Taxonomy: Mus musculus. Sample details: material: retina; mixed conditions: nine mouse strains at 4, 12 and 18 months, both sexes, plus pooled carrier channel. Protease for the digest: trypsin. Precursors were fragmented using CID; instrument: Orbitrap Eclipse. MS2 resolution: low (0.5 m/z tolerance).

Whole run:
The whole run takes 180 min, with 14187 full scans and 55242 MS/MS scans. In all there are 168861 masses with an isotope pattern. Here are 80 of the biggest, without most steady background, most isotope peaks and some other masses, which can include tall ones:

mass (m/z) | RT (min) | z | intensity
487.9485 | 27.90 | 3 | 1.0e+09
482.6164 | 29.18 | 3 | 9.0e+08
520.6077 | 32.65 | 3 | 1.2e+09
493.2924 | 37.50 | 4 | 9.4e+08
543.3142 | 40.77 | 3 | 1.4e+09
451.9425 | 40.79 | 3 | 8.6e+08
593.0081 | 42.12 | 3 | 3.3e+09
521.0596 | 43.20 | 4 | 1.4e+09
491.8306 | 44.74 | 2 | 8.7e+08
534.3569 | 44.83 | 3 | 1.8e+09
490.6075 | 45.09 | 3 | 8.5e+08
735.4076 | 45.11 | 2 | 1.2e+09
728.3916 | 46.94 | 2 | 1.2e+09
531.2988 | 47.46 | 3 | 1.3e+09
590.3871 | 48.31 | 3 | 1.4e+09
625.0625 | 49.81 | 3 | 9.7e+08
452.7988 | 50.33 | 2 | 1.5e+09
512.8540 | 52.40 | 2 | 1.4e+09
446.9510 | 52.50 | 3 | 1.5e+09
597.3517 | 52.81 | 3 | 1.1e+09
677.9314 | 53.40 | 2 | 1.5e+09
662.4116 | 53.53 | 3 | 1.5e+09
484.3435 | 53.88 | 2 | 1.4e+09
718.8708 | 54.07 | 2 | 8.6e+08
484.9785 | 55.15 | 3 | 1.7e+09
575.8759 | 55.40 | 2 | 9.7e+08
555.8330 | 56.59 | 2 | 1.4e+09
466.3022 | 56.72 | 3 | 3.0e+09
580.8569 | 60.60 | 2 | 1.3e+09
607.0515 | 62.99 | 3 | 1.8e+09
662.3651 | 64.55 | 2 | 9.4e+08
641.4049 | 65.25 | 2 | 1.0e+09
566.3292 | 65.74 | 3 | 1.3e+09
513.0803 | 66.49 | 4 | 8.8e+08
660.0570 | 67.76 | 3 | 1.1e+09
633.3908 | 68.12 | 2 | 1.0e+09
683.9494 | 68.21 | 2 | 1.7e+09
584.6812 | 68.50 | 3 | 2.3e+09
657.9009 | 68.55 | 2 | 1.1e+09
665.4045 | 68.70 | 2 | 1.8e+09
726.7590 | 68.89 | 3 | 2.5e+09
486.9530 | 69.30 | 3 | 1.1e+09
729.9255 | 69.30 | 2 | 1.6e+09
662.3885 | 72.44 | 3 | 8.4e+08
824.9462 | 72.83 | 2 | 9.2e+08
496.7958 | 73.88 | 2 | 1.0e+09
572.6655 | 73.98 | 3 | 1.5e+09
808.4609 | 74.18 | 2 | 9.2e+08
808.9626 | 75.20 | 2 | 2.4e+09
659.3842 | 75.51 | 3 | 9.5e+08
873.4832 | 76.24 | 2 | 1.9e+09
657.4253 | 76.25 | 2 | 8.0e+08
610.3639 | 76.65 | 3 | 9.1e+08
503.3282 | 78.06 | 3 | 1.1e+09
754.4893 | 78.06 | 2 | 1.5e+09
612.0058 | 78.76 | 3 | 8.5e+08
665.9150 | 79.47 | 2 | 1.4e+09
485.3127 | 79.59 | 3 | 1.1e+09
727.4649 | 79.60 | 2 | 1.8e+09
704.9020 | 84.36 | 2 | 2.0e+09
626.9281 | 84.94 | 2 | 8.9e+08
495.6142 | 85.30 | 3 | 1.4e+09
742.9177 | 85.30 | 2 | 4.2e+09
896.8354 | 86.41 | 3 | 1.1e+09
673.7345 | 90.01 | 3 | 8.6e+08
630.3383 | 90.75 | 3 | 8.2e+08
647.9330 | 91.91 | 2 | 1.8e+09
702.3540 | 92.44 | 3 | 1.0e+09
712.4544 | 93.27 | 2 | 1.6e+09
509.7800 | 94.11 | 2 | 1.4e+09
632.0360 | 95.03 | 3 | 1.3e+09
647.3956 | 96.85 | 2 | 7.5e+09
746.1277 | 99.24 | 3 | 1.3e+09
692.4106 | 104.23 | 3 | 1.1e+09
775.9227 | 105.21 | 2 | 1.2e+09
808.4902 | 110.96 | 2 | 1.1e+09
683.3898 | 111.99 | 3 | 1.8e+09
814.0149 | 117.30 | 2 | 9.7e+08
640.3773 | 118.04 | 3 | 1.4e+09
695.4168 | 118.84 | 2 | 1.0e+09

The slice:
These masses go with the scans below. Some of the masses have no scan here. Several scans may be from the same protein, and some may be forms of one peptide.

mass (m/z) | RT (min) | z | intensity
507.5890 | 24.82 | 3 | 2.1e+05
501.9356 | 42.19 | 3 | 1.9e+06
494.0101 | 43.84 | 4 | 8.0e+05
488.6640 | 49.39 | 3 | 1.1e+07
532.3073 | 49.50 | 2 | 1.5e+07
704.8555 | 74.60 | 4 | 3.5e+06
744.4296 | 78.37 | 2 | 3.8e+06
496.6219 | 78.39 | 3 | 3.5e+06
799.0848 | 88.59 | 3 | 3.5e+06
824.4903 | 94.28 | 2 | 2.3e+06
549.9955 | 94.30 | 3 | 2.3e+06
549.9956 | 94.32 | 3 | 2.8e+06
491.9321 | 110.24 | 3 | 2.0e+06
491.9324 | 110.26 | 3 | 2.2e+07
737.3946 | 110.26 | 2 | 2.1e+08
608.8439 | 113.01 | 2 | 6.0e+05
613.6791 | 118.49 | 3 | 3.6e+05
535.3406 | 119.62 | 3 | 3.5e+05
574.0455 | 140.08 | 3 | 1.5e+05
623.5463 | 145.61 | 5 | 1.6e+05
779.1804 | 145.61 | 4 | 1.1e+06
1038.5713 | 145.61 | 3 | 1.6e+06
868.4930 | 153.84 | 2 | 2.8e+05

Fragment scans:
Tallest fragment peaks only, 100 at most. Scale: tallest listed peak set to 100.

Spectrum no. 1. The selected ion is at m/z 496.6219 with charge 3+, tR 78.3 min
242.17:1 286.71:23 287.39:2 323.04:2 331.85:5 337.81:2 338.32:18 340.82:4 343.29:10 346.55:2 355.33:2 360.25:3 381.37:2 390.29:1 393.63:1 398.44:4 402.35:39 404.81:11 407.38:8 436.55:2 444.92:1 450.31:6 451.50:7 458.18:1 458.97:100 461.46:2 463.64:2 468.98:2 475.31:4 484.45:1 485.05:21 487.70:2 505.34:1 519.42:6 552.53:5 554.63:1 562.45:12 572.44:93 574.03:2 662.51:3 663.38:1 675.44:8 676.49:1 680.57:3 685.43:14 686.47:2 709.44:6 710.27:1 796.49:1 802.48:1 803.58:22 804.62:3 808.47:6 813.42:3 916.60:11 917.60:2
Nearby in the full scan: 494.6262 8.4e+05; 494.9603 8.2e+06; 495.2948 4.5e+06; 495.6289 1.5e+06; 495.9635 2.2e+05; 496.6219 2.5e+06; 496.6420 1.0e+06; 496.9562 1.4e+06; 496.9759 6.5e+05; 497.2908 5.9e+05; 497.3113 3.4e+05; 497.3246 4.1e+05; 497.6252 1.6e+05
Interpreted peaks: y3 +GQR (360.25), y4 +D (475.31), y5 +P (572.44), y5 2+ (286.71), y6 +L (685.43), y7 +Q (813.42), y7 2+ (407.38), b3 +(+304.21)-SLG (562.45), b4 +L (675.44), b4 2+ (338.32), b5 +Q (803.58), b5 2+ (402.35), b6 +L (916.60), b6 2+ (458.97), y6 2+ or y3-NH3 (343.29), b4 isotope (676.49), y6 isotope (686.47), b5 isotope (804.62), b6 isotope (917.60)
What it could be:
1) (+304.21)-SLGLQLPDGQR (0.99)

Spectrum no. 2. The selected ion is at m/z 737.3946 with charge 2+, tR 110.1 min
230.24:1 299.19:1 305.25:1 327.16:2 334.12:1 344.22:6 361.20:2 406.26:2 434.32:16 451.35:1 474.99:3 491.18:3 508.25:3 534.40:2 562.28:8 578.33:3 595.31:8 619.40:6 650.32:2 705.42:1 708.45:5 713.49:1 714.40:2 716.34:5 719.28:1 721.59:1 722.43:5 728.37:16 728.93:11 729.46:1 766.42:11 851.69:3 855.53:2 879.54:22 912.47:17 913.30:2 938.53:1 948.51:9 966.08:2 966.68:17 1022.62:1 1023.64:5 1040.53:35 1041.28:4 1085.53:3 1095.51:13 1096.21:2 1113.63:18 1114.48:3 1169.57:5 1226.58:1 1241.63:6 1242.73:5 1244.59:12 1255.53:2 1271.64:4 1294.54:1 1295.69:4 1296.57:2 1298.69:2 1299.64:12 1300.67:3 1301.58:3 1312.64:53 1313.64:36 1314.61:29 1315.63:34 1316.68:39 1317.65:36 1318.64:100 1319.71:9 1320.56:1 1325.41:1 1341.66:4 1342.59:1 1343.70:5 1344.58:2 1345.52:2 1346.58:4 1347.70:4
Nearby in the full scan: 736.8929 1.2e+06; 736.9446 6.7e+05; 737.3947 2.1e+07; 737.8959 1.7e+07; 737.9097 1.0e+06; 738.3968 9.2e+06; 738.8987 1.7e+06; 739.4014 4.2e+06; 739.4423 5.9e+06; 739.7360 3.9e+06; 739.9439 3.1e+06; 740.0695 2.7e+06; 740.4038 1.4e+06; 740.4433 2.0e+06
Interpreted peaks: y2 +WR (361.20), y3 +F (508.25), y4 +S (595.31), y5 +L (708.45), y6 +F (855.53), y7 +G (912.47), y8 +Q (1040.53), b1 +(+304.21)-E (434.32), b2 +Q (562.28), b3 +G (619.40), b4 +F (766.42), b5 +L (879.54), b6 +S (966.68), b7 +F (1113.63), b8 +W (1299.64), y2-NH3 (344.22), y3-NH3 (491.18), y4-NH3 (578.33), y8-NH3 (1023.64), b6-H2O (948.51), b7-H2O (1095.51), a1 (406.26), a2 (534.40), a7 (1085.53), a8 (1271.64), prec-H2O 2+ (728.37), y7 isotope (913.30), b7 isotope (1114.48), b8 isotope (1300.67)
What it could be:
1) (+304.21)-EQGFLSFWR (0.99)

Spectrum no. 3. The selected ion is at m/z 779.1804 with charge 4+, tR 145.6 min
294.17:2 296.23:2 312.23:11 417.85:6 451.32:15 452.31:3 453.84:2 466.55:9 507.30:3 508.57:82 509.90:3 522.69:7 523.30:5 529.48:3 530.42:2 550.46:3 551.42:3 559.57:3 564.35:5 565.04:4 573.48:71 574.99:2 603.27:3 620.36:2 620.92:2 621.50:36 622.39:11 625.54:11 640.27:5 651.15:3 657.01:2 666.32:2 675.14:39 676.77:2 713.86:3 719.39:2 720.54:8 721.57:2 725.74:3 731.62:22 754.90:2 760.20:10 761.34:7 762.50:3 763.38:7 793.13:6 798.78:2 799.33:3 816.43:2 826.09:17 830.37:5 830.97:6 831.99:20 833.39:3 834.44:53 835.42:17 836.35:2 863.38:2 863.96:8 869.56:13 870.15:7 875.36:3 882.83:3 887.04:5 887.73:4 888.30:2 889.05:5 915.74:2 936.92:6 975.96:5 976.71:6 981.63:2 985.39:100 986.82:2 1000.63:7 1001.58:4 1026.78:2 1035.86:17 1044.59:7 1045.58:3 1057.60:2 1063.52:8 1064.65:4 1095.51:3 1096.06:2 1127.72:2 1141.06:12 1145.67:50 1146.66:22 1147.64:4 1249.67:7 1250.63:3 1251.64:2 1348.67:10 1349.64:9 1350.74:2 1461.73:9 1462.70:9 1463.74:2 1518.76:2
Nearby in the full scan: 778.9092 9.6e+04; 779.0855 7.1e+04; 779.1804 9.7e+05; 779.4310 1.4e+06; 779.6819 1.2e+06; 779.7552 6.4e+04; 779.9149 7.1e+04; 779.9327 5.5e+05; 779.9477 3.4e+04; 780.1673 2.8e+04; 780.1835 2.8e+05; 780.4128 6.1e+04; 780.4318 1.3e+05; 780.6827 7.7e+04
Interpreted peaks: y1 +K(+304.21) (451.32), y2 +G (508.57), y3 +L (621.50), y4 +V (720.54), y8 (1249.67), y8 2+ (625.54), y15 2+ (985.39), y16 2+ +T (1035.86), y18 2+ +PL (1141.06), b5 (763.38), b6 +A (834.44), b7 2+ +P (466.55), b8 +L (1044.59), b9 +T (1145.67), b6-H2O (816.43), b9-H2O (1127.72), b9 2+ or b3-H2O (573.48), y1 isotope (452.31), y3 isotope (622.39), y4 isotope (721.57), b6 isotope (835.42), b8 isotope (1045.58), b9 isotope (1146.66), y8 isotope (1250.63)
What it could be:
1) (+304.21)-TGQGDAPLTPPTPVDLDLDWVLGK(+304.21) (0.99)

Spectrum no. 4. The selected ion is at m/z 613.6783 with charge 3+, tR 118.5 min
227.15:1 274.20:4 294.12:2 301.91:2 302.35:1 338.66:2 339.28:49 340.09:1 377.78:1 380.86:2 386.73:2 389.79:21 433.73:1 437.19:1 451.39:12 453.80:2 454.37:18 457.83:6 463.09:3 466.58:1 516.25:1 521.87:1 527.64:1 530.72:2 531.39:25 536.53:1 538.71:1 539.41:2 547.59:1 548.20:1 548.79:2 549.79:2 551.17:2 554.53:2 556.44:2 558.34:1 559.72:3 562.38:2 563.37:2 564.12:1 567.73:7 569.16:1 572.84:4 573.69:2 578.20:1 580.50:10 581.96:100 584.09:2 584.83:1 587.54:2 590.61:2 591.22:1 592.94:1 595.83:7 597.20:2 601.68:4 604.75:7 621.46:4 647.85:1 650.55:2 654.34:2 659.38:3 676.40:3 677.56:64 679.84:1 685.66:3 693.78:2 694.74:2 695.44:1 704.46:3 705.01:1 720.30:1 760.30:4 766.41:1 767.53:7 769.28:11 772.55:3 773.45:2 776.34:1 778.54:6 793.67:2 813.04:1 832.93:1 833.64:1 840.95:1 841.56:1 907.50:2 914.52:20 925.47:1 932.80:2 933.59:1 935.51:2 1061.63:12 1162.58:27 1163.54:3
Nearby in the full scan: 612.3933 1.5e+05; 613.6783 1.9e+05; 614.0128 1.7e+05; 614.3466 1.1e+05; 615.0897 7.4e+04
Interpreted peaks: y1 +K(+304.21) (451.39), y2 +E (580.50), y3 +P (677.56), y3 2+ (339.28), y4 +T (778.54), y4 2+ (389.79), b4 (767.53), b5 +F (914.52), b5 2+ (457.83), b6 +F (1061.63), b6 2+ (531.39), b7 +T (1162.58), b7 2+ (581.96), y3-H2O (659.38), y5-H2O 2+ (454.37), b7-H2O 2+ (572.84), b8-H2O 2+ (621.46), b7 isotope (1163.54)
What it could be:
1) (+304.21)-SFDLFFTPEK(+304.21) (0.99)

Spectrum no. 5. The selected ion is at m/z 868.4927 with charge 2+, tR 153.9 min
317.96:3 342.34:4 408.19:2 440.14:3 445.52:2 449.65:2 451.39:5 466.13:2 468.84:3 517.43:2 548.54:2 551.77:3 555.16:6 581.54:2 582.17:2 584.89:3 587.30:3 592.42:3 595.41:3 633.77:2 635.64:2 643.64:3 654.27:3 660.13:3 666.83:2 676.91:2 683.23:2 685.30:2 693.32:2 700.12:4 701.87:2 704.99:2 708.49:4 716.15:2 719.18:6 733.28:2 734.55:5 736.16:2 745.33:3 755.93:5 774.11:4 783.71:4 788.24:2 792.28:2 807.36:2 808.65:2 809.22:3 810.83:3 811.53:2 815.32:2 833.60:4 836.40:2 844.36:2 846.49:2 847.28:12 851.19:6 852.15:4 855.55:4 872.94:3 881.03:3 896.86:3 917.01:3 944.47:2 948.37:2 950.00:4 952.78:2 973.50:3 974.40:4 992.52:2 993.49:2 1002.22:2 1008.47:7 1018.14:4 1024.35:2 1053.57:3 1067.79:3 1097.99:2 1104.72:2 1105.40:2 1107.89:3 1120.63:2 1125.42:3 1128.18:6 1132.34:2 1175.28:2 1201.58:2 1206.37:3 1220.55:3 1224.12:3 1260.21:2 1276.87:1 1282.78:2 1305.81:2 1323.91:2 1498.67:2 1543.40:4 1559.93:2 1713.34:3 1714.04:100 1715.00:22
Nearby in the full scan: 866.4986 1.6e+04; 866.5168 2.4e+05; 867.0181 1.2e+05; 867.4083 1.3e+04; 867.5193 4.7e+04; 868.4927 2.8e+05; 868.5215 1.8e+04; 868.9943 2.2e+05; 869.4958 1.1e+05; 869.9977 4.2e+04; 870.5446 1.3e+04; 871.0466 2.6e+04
Interpreted peaks: none made
What it could be: unidentified

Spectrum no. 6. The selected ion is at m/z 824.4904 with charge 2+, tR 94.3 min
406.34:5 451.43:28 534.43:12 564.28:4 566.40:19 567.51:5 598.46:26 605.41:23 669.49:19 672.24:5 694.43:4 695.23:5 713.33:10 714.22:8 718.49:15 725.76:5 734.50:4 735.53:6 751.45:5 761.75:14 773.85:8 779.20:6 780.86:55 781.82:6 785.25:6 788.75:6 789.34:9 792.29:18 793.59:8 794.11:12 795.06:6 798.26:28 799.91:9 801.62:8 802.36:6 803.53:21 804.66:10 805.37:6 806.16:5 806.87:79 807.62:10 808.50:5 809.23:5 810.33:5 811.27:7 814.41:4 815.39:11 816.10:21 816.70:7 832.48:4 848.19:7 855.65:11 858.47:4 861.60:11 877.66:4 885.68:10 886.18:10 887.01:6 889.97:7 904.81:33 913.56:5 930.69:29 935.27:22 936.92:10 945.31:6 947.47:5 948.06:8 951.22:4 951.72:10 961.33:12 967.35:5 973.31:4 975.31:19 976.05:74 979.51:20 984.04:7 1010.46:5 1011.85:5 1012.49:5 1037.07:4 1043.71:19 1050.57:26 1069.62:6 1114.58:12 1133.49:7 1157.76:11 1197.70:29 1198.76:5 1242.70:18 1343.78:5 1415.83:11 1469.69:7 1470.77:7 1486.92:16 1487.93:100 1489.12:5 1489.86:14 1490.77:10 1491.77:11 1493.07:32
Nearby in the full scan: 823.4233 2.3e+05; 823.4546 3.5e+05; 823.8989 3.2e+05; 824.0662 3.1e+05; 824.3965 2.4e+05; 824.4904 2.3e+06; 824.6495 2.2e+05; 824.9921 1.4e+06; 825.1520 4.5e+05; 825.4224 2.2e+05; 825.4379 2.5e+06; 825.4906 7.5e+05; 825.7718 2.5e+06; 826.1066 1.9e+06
Interpreted peaks: y1 +K(+304.21) (451.43), y2 +F (598.46), y3 +A (669.49), y5 +NF (930.69), y6 +L (1043.71), y7 +A (1114.58), y8 +Q (1242.70), b1 +(+304.21)-T (406.34), b2 +Q (534.43), b3 +A (605.41), b4 +L (718.49), b5 +N (832.48), b6 +F (979.51), b7 +A (1050.57), b8 +F (1197.70), y5-NH3 (913.56), b5-H2O (814.41), b8 isotope (1198.76)
What it could be:
1) (+304.21)-TQALNFAFK(+304.21) (0.99)

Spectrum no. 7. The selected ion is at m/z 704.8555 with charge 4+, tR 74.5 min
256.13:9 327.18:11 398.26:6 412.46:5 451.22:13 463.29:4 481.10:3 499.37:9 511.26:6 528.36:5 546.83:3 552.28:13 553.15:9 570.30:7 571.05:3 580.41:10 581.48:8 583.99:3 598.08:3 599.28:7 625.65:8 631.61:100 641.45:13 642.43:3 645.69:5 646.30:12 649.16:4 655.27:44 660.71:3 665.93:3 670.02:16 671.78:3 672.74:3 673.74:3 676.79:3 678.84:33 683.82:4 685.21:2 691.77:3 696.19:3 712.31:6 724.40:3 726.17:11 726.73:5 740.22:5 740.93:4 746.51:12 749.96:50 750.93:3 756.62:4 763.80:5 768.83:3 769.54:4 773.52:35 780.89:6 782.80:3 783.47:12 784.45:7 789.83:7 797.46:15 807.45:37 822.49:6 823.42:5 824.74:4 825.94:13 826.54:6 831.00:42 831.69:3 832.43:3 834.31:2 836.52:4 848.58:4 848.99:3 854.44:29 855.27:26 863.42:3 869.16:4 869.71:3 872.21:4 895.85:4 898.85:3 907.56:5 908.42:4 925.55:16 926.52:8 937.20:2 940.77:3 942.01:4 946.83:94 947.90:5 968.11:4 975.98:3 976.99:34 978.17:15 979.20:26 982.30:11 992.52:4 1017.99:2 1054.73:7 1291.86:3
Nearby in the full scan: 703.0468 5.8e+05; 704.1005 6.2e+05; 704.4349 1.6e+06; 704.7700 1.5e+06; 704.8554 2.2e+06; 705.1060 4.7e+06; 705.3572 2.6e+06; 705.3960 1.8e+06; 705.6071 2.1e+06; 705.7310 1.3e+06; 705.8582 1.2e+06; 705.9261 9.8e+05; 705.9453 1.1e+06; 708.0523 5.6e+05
Interpreted peaks: y1 +K(+304.21) (451.22), y2 +E (580.41), y4 +LE (822.49), y12 2+ (797.46), y13 2+ +G (825.94), y16 2+ +PSG (946.83), y16 3+ (631.61), y17 2+ +A (982.30), y17 3+ (655.27), y18 3+ +A (678.84), y21 3+ +AAA (749.96), y22 3+ +A (773.52), y23 3+ +T (807.45), y24 3+ +A (831.00), b3 +(+42.01)-AAA (256.13), b4 +A (327.18), b5 +A (398.26), b6 +T (499.37), b7 +A (570.30), b9 +AA (712.31), b10 +A (783.47), b12 +AA (925.55), b7-H2O (552.28), y20 3+ or b20 2+ (726.17), b11 or y14 2+ (854.44), b10 isotope (784.45), b12 isotope (926.52)
What it could be:
1) (+42.01)-AAAAATAAAAAAPSGGGGGGEEERLEEK(+304.21) (0.99)

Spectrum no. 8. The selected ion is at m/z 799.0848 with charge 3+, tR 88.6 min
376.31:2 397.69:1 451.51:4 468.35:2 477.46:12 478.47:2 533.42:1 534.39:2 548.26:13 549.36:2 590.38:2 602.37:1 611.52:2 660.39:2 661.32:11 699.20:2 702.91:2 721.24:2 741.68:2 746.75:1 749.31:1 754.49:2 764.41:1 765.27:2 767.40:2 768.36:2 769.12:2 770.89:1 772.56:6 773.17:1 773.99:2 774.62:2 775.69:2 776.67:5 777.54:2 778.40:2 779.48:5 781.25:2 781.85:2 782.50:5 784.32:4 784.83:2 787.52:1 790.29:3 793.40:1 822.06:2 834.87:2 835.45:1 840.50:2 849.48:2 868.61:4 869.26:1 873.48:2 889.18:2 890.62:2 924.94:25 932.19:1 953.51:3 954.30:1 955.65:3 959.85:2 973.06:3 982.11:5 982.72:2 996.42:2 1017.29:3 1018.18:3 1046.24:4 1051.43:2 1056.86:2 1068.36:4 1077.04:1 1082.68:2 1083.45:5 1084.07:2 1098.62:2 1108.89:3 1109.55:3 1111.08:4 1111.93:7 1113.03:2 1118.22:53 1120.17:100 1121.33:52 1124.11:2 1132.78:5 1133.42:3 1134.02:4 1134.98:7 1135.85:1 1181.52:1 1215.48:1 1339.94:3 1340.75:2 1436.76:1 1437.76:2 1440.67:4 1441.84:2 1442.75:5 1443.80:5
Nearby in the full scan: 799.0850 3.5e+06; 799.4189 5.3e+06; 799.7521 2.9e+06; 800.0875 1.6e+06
Interpreted peaks: y4 (953.51), y4 2+ (477.46), y5 +D (1068.36), y9 (1440.67), y12 2+ +IMY (924.94), y13 2+ +D (982.11), b3 +(+304.21)-GAD (548.26), b4 +I (661.32), b11 (1442.75), y5-NH3 (1051.43), b3 isotope (549.36), y9 isotope (1441.84), b11 isotope (1443.80)
What it could be:
1) (+304.21)-GADIMYTGTLDC(+57.02)WRK(+304.21) (0.99)

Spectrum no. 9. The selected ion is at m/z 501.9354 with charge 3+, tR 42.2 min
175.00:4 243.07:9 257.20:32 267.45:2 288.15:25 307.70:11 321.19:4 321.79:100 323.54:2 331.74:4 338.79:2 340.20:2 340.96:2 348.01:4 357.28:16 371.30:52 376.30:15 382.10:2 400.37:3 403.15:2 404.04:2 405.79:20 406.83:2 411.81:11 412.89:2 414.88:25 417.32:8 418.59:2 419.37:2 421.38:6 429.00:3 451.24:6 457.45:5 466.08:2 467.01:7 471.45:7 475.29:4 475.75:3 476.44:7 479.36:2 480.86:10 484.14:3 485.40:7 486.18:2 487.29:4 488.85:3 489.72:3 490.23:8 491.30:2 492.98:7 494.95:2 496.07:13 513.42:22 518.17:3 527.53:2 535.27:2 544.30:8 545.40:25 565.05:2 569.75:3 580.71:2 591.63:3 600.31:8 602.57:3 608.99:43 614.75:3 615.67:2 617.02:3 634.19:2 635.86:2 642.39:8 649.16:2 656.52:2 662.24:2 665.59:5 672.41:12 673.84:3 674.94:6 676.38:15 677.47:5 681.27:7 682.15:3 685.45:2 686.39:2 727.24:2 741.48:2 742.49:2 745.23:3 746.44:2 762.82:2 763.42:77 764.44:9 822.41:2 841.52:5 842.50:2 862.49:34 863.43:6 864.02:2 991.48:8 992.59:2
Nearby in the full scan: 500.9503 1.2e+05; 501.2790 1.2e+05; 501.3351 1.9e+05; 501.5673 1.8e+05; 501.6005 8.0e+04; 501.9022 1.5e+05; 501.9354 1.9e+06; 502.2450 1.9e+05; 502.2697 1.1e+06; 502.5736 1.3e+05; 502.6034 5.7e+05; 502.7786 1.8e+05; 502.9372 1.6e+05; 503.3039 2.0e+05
Interpreted peaks: y2 +LR (288.15), y3 +E (417.32), y4 +Q (545.40), y5 +M (676.38), y5 2+ (338.79), y6 +S (763.42), y7 +V (862.49), y8 +E (991.48), b1 +(+304.21)-A (376.30), b2 +H (513.42), b2 2+ (257.20), b3 +E (642.39), b3 2+ (321.79), b4 2+ +V (371.30), b5 2+ +S (414.88), b7 2+ +MQ (544.30), b8 2+ +E (608.99), b5-H2O 2+ (405.79), a2 (485.40), y5 isotope (677.47), y6 isotope (764.44), y7 isotope (863.43), y8 isotope (992.59)
What it could be:
1) (+304.21)-AHEVSMQELR (0.99)

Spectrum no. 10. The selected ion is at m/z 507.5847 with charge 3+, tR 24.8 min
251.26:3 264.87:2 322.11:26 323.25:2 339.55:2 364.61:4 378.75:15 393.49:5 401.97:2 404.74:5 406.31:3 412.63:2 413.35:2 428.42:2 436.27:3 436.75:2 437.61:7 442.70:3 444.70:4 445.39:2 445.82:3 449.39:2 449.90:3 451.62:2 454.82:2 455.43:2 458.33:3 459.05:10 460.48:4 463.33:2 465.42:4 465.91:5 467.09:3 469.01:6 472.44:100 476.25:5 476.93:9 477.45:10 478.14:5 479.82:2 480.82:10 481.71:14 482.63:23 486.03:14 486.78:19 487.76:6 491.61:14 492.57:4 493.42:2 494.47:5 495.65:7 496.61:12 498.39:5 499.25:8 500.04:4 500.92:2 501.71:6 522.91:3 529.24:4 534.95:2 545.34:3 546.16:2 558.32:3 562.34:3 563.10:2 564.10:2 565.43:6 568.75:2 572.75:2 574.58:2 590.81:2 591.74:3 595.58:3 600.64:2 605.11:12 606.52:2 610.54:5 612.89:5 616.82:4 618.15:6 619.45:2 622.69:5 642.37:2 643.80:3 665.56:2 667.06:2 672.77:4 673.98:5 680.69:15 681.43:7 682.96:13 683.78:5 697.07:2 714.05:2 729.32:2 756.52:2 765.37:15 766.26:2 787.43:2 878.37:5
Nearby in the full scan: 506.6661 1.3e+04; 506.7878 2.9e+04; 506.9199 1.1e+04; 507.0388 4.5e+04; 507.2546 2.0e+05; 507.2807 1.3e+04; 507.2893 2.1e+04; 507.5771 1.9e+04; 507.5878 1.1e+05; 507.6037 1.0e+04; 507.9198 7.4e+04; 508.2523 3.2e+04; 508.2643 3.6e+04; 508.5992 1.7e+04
Interpreted peaks: y4 (476.93), y5 +Q (605.11), y6 +C(+57.02) (765.37), y7 +L (878.37), y8 2+ +N (496.61), b2 +(+304.21)-SH (529.24), b3 2+ +N (322.11), b4 2+ +L (378.75), b5 2+ or y4-H2O (459.05), y6 isotope (766.26)
What it could be:
1) (+304.21)-SHNLC(+57.02)QAC(+57.02)AR (0.99)

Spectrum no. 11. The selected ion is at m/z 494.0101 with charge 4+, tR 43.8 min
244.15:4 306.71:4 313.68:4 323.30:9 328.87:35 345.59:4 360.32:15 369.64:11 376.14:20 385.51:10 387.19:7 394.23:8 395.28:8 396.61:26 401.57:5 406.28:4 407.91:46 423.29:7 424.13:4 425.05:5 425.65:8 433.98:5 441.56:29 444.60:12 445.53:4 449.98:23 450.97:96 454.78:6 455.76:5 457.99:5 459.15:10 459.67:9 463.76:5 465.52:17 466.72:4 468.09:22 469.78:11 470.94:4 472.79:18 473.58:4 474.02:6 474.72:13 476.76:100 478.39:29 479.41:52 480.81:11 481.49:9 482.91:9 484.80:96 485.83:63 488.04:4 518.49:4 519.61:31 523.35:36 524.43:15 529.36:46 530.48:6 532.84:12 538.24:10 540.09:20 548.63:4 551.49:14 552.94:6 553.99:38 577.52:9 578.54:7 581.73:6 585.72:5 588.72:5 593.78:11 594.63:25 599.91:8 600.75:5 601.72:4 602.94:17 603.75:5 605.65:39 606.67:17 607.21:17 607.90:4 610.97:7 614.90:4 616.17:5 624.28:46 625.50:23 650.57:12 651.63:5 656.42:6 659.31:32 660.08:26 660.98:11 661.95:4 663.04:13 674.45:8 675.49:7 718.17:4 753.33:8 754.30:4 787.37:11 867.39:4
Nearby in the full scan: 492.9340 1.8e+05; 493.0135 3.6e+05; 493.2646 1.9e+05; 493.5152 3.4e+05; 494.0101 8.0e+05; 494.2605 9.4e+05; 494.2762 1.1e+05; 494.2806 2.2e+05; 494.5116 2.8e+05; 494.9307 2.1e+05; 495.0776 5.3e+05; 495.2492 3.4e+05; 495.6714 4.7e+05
Interpreted peaks: y3 +SNR (376.14), y4 +F (523.35), y5 +T (624.28), y6 +E (753.33), y7 +N (867.39), y9 2+ +AH (538.24), y10 2+ +E (602.94), y11 2+ +I (659.31), b1 +(+304.21)-T (406.28), b2 +L (519.61), b3 +H (656.42), b3 2+ (328.87), b4 2+ +I (385.51), b5 2+ +E (449.98), b7 2+ +AH (553.99), b8 3+ +N (407.91), b9 3+ +E (450.97), y4 isotope (524.43), y6 isotope (754.30)
What it could be:
1) (+304.21)-TLHIEAHNETFSNR (0.99)

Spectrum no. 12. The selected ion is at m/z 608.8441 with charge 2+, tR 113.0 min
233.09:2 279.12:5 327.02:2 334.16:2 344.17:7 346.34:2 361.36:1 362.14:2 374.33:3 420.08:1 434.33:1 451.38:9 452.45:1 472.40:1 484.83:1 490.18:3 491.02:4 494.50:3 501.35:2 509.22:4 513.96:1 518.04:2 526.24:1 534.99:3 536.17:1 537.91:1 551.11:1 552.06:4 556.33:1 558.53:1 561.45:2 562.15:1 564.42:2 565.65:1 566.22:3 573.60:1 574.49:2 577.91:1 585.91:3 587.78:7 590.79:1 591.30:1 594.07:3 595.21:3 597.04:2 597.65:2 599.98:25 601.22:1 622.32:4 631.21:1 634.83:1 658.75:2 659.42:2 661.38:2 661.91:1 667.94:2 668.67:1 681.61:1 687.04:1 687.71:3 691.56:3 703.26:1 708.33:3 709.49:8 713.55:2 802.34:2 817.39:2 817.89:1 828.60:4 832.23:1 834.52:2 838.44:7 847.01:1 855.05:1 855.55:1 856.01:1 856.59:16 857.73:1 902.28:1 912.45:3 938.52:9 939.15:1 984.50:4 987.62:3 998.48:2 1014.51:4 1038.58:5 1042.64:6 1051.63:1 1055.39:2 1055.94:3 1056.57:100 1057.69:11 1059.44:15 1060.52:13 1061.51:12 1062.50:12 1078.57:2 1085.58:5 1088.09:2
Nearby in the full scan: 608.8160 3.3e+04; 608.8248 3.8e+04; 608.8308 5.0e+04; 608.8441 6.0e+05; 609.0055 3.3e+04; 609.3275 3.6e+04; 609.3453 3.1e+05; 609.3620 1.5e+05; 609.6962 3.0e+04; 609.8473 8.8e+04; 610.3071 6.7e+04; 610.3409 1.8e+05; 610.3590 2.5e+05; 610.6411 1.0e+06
Relative to scan 2, the neutral mass is about 257.10 Da lighter. Moved by the same mass: scan 2's b4 to 509.22 (b2 here), b5 to 622.32 (b3 here), b6 to 709.49 (b4 here), b7 to 856.59 (b5 here), b8 to 1042.64 (b6 here).
Interpreted peaks: b2 +(+304.21)-GF (509.22), b3 +L (622.32), b4 +S (709.49), b5 +F (856.59), b6 +W (1042.64), y2-NH3 (344.17), a5 (828.60), prec-H2O 2+ (599.98), b5 isotope (857.73)
What it could be:
1) (+304.21)-GFLSFWR (0.98)

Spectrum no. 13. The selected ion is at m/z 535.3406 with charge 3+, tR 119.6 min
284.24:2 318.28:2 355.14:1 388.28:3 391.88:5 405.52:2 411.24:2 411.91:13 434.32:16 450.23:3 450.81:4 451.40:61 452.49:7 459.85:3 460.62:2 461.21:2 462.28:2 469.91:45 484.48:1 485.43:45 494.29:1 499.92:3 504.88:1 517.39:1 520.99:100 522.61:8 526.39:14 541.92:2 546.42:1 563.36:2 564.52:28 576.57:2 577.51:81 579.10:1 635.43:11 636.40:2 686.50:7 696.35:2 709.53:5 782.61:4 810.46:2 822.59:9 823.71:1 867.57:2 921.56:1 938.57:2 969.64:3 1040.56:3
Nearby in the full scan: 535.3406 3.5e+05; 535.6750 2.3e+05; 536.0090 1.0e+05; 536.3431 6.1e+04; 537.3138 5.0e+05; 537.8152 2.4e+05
Interpreted peaks: y1 +K(+304.21) (451.40), y2 +L (564.52), y3 +A (635.43), y4 +F (782.61), y4 2+ (391.88), b3 +(+304.21)-YQL (709.53), b4 +L (822.59), b4 2+ (411.91), b5 +F (969.64), b5 2+ (485.43), b6 +A (1040.56), b6 2+ (520.99), b7 2+ +L (577.51), y1-NH3 (434.32), y1 isotope (452.49), y3 isotope (636.40), b4 isotope (823.71)
What it could be:
1) (+304.21)-YQLLFALK(+304.21) (0.99)

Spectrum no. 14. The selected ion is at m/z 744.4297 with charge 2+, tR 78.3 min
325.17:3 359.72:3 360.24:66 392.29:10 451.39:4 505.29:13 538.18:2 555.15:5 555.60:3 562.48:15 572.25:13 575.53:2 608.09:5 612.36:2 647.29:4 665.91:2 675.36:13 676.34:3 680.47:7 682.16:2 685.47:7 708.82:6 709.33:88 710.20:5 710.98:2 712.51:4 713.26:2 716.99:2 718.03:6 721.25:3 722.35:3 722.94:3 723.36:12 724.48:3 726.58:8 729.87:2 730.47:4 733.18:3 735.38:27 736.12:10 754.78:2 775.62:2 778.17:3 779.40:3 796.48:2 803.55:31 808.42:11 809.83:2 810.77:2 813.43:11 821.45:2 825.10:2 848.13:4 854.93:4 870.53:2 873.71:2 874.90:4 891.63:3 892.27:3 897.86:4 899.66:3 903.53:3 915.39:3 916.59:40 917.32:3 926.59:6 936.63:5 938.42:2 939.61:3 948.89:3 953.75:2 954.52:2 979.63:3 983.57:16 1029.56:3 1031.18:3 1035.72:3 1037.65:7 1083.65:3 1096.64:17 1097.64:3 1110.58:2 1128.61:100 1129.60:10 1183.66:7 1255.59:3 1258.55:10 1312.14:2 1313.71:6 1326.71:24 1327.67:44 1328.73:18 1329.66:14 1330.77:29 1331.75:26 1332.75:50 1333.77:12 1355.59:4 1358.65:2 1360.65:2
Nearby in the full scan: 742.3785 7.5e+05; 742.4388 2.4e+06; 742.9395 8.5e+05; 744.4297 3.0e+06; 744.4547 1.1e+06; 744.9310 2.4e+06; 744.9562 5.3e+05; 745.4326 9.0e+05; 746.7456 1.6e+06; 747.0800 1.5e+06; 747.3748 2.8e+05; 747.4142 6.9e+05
Same neutral mass as scan 1, at another charge and at about the same time. The peaks in common include that scan's b3, b4, b5, b6, y3, y5, y6 and y7.
Interpreted peaks: y3 +GQR (360.24), y5 +PD (572.25), y6 +L (685.47), y7 +Q (813.43), y8 +L (926.59), y9 +G (983.57), y10 +L (1096.64), b1 +(+304.21)-S (392.29), b2 +L (505.29), b3 +G (562.48), b4 +L (675.36), b5 +Q (803.55), b6 +L (916.59), b8 +PD (1128.61), b10 +GQ (1313.71), b6-NH3 (899.66), b8-H2O (1110.58), prec-H2O 2+ (735.38), b4 isotope (676.34), y10 isotope (1097.64), b8 isotope (1129.60)
What it could be:
1) (+304.21)-SLGLQLPDGQR (0.99)

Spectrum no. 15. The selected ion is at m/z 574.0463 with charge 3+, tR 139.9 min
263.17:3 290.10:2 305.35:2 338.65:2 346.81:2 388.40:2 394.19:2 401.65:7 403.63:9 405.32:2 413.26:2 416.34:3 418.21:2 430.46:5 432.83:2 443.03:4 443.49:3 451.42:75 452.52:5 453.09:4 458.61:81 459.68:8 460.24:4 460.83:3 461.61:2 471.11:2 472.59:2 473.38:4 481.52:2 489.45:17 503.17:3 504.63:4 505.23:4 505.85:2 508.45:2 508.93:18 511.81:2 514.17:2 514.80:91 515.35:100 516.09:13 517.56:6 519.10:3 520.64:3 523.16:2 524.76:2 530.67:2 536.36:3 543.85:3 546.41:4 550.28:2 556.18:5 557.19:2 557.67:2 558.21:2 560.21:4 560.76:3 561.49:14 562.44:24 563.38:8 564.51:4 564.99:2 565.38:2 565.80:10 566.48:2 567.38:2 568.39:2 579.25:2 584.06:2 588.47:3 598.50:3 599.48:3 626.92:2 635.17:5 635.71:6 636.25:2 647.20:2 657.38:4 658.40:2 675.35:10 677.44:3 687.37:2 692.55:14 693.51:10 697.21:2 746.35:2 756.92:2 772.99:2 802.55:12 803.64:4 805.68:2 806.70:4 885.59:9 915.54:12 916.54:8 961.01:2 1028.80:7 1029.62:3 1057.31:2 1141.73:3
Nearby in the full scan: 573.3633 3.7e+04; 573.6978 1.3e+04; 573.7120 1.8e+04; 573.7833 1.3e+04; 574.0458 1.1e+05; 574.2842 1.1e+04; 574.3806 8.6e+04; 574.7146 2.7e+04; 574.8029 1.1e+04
Interpreted peaks: y1 +K(+304.21) (451.42), y3 +LQ (692.55), y4 2+ +L (403.63), b5 (802.55), b6 +I (915.54), b6 2+ (458.61), b7 +L (1028.80), b7 2+ (514.80), b8 +L (1141.73), y2-H2O (561.49), y2-NH3 or b8-H2O 2+ (562.44), y1 isotope (452.52), b5 isotope (803.64), b6 isotope (916.54), b7 isotope (1029.62)
What it could be:
1) (+304.21)-LEALAILLQK(+304.21) (0.99)

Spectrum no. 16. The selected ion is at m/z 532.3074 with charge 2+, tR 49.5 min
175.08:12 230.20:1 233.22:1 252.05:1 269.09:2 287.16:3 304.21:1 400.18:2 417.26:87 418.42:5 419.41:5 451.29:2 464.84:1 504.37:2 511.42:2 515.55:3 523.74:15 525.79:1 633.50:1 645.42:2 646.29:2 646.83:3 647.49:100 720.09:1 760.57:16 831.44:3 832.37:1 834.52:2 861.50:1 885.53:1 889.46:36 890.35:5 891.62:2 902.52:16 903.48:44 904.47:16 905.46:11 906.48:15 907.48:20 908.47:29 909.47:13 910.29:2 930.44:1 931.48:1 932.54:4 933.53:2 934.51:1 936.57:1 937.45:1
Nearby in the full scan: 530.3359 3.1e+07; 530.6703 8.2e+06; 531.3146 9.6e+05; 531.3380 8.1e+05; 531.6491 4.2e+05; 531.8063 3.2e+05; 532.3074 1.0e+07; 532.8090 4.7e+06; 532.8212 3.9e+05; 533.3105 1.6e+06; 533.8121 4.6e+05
Interpreted peaks: none made
What it could be: unknown

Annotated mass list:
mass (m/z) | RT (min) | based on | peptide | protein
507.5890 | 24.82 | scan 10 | (+304.21)-SHNLC(+57.02)QAC(+57.02)AR | Trim9
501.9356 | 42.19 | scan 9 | (+304.21)-AHEVSMQELR | Myh14
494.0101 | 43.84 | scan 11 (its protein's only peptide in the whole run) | (+304.21)-TLHIEAHNETFSNR | Sec14l1 (rests on one peptide)
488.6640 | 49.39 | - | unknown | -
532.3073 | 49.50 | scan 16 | unknown | -
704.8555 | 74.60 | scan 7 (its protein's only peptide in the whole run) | (+42.01)-AAAAATAAAAAAPSGGGGGGEEERLEEK(+304.21) | Mecp2 (or a close relative) (rests on one peptide)
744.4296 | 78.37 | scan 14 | (+304.21)-SLGLQLPDGQR | Pfas
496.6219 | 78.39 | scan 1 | (+304.21)-SLGLQLPDGQR | Pfas
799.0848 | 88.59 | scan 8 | (+304.21)-GADIMYTGTLDC(+57.02)WRK(+304.21) | Slc25a4
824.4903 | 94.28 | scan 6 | (+304.21)-TQALNFAFK(+304.21) | Slc25a4 (or a close relative)
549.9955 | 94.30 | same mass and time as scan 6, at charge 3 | (+304.21)-TQALNFAFK(+304.21) | Slc25a4 (or a close relative)
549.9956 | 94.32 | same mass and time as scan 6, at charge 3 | (+304.21)-TQALNFAFK(+304.21) | Slc25a4 (or a close relative)
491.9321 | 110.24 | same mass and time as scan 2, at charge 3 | (+304.21)-EQGFLSFWR | Slc25a4
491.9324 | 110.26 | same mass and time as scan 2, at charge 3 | (+304.21)-EQGFLSFWR | Slc25a4
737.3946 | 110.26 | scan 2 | (+304.21)-EQGFLSFWR | Slc25a4
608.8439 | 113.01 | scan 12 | (+304.21)-GFLSFWR | Slc25a4
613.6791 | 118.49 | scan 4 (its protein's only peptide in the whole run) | (+304.21)-SFDLFFTPEK(+304.21) | Usp29 (rests on one peptide)
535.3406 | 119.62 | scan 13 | (+304.21)-YQLLFALK(+304.21) | Nudt16l1
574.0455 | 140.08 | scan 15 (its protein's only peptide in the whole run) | (+304.21)-LEALAILLQK(+304.21) | Ep400 (rests on one peptide)
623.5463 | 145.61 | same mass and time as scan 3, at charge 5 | (+304.21)-TGQGDAPLTPPTPVDLDLDWVLGK(+304.21) | Pfas
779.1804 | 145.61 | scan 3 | (+304.21)-TGQGDAPLTPPTPVDLDLDWVLGK(+304.21) | Pfas
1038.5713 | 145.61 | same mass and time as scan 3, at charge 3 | (+304.21)-TGQGDAPLTPPTPVDLDLDWVLGK(+304.21) | Pfas
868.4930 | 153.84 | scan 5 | unknown | -

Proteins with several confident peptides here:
- Scans 1, 3 and 14: 2 peptides of Phosphoribosylformylglycinamidine synthase (Pfas, Q5SUR0). These scans cover residues 407-417 and 611-634 of its 1337 residues.
- Scans 2, 6, 8 and 12: 4 peptides of ADP/ATP translocase 1 (Slc25a4, P48962). These scans cover residues 64-72, 84-92 and 246-260 of its 298 residues. 1 of the peptides could also come from a close relative.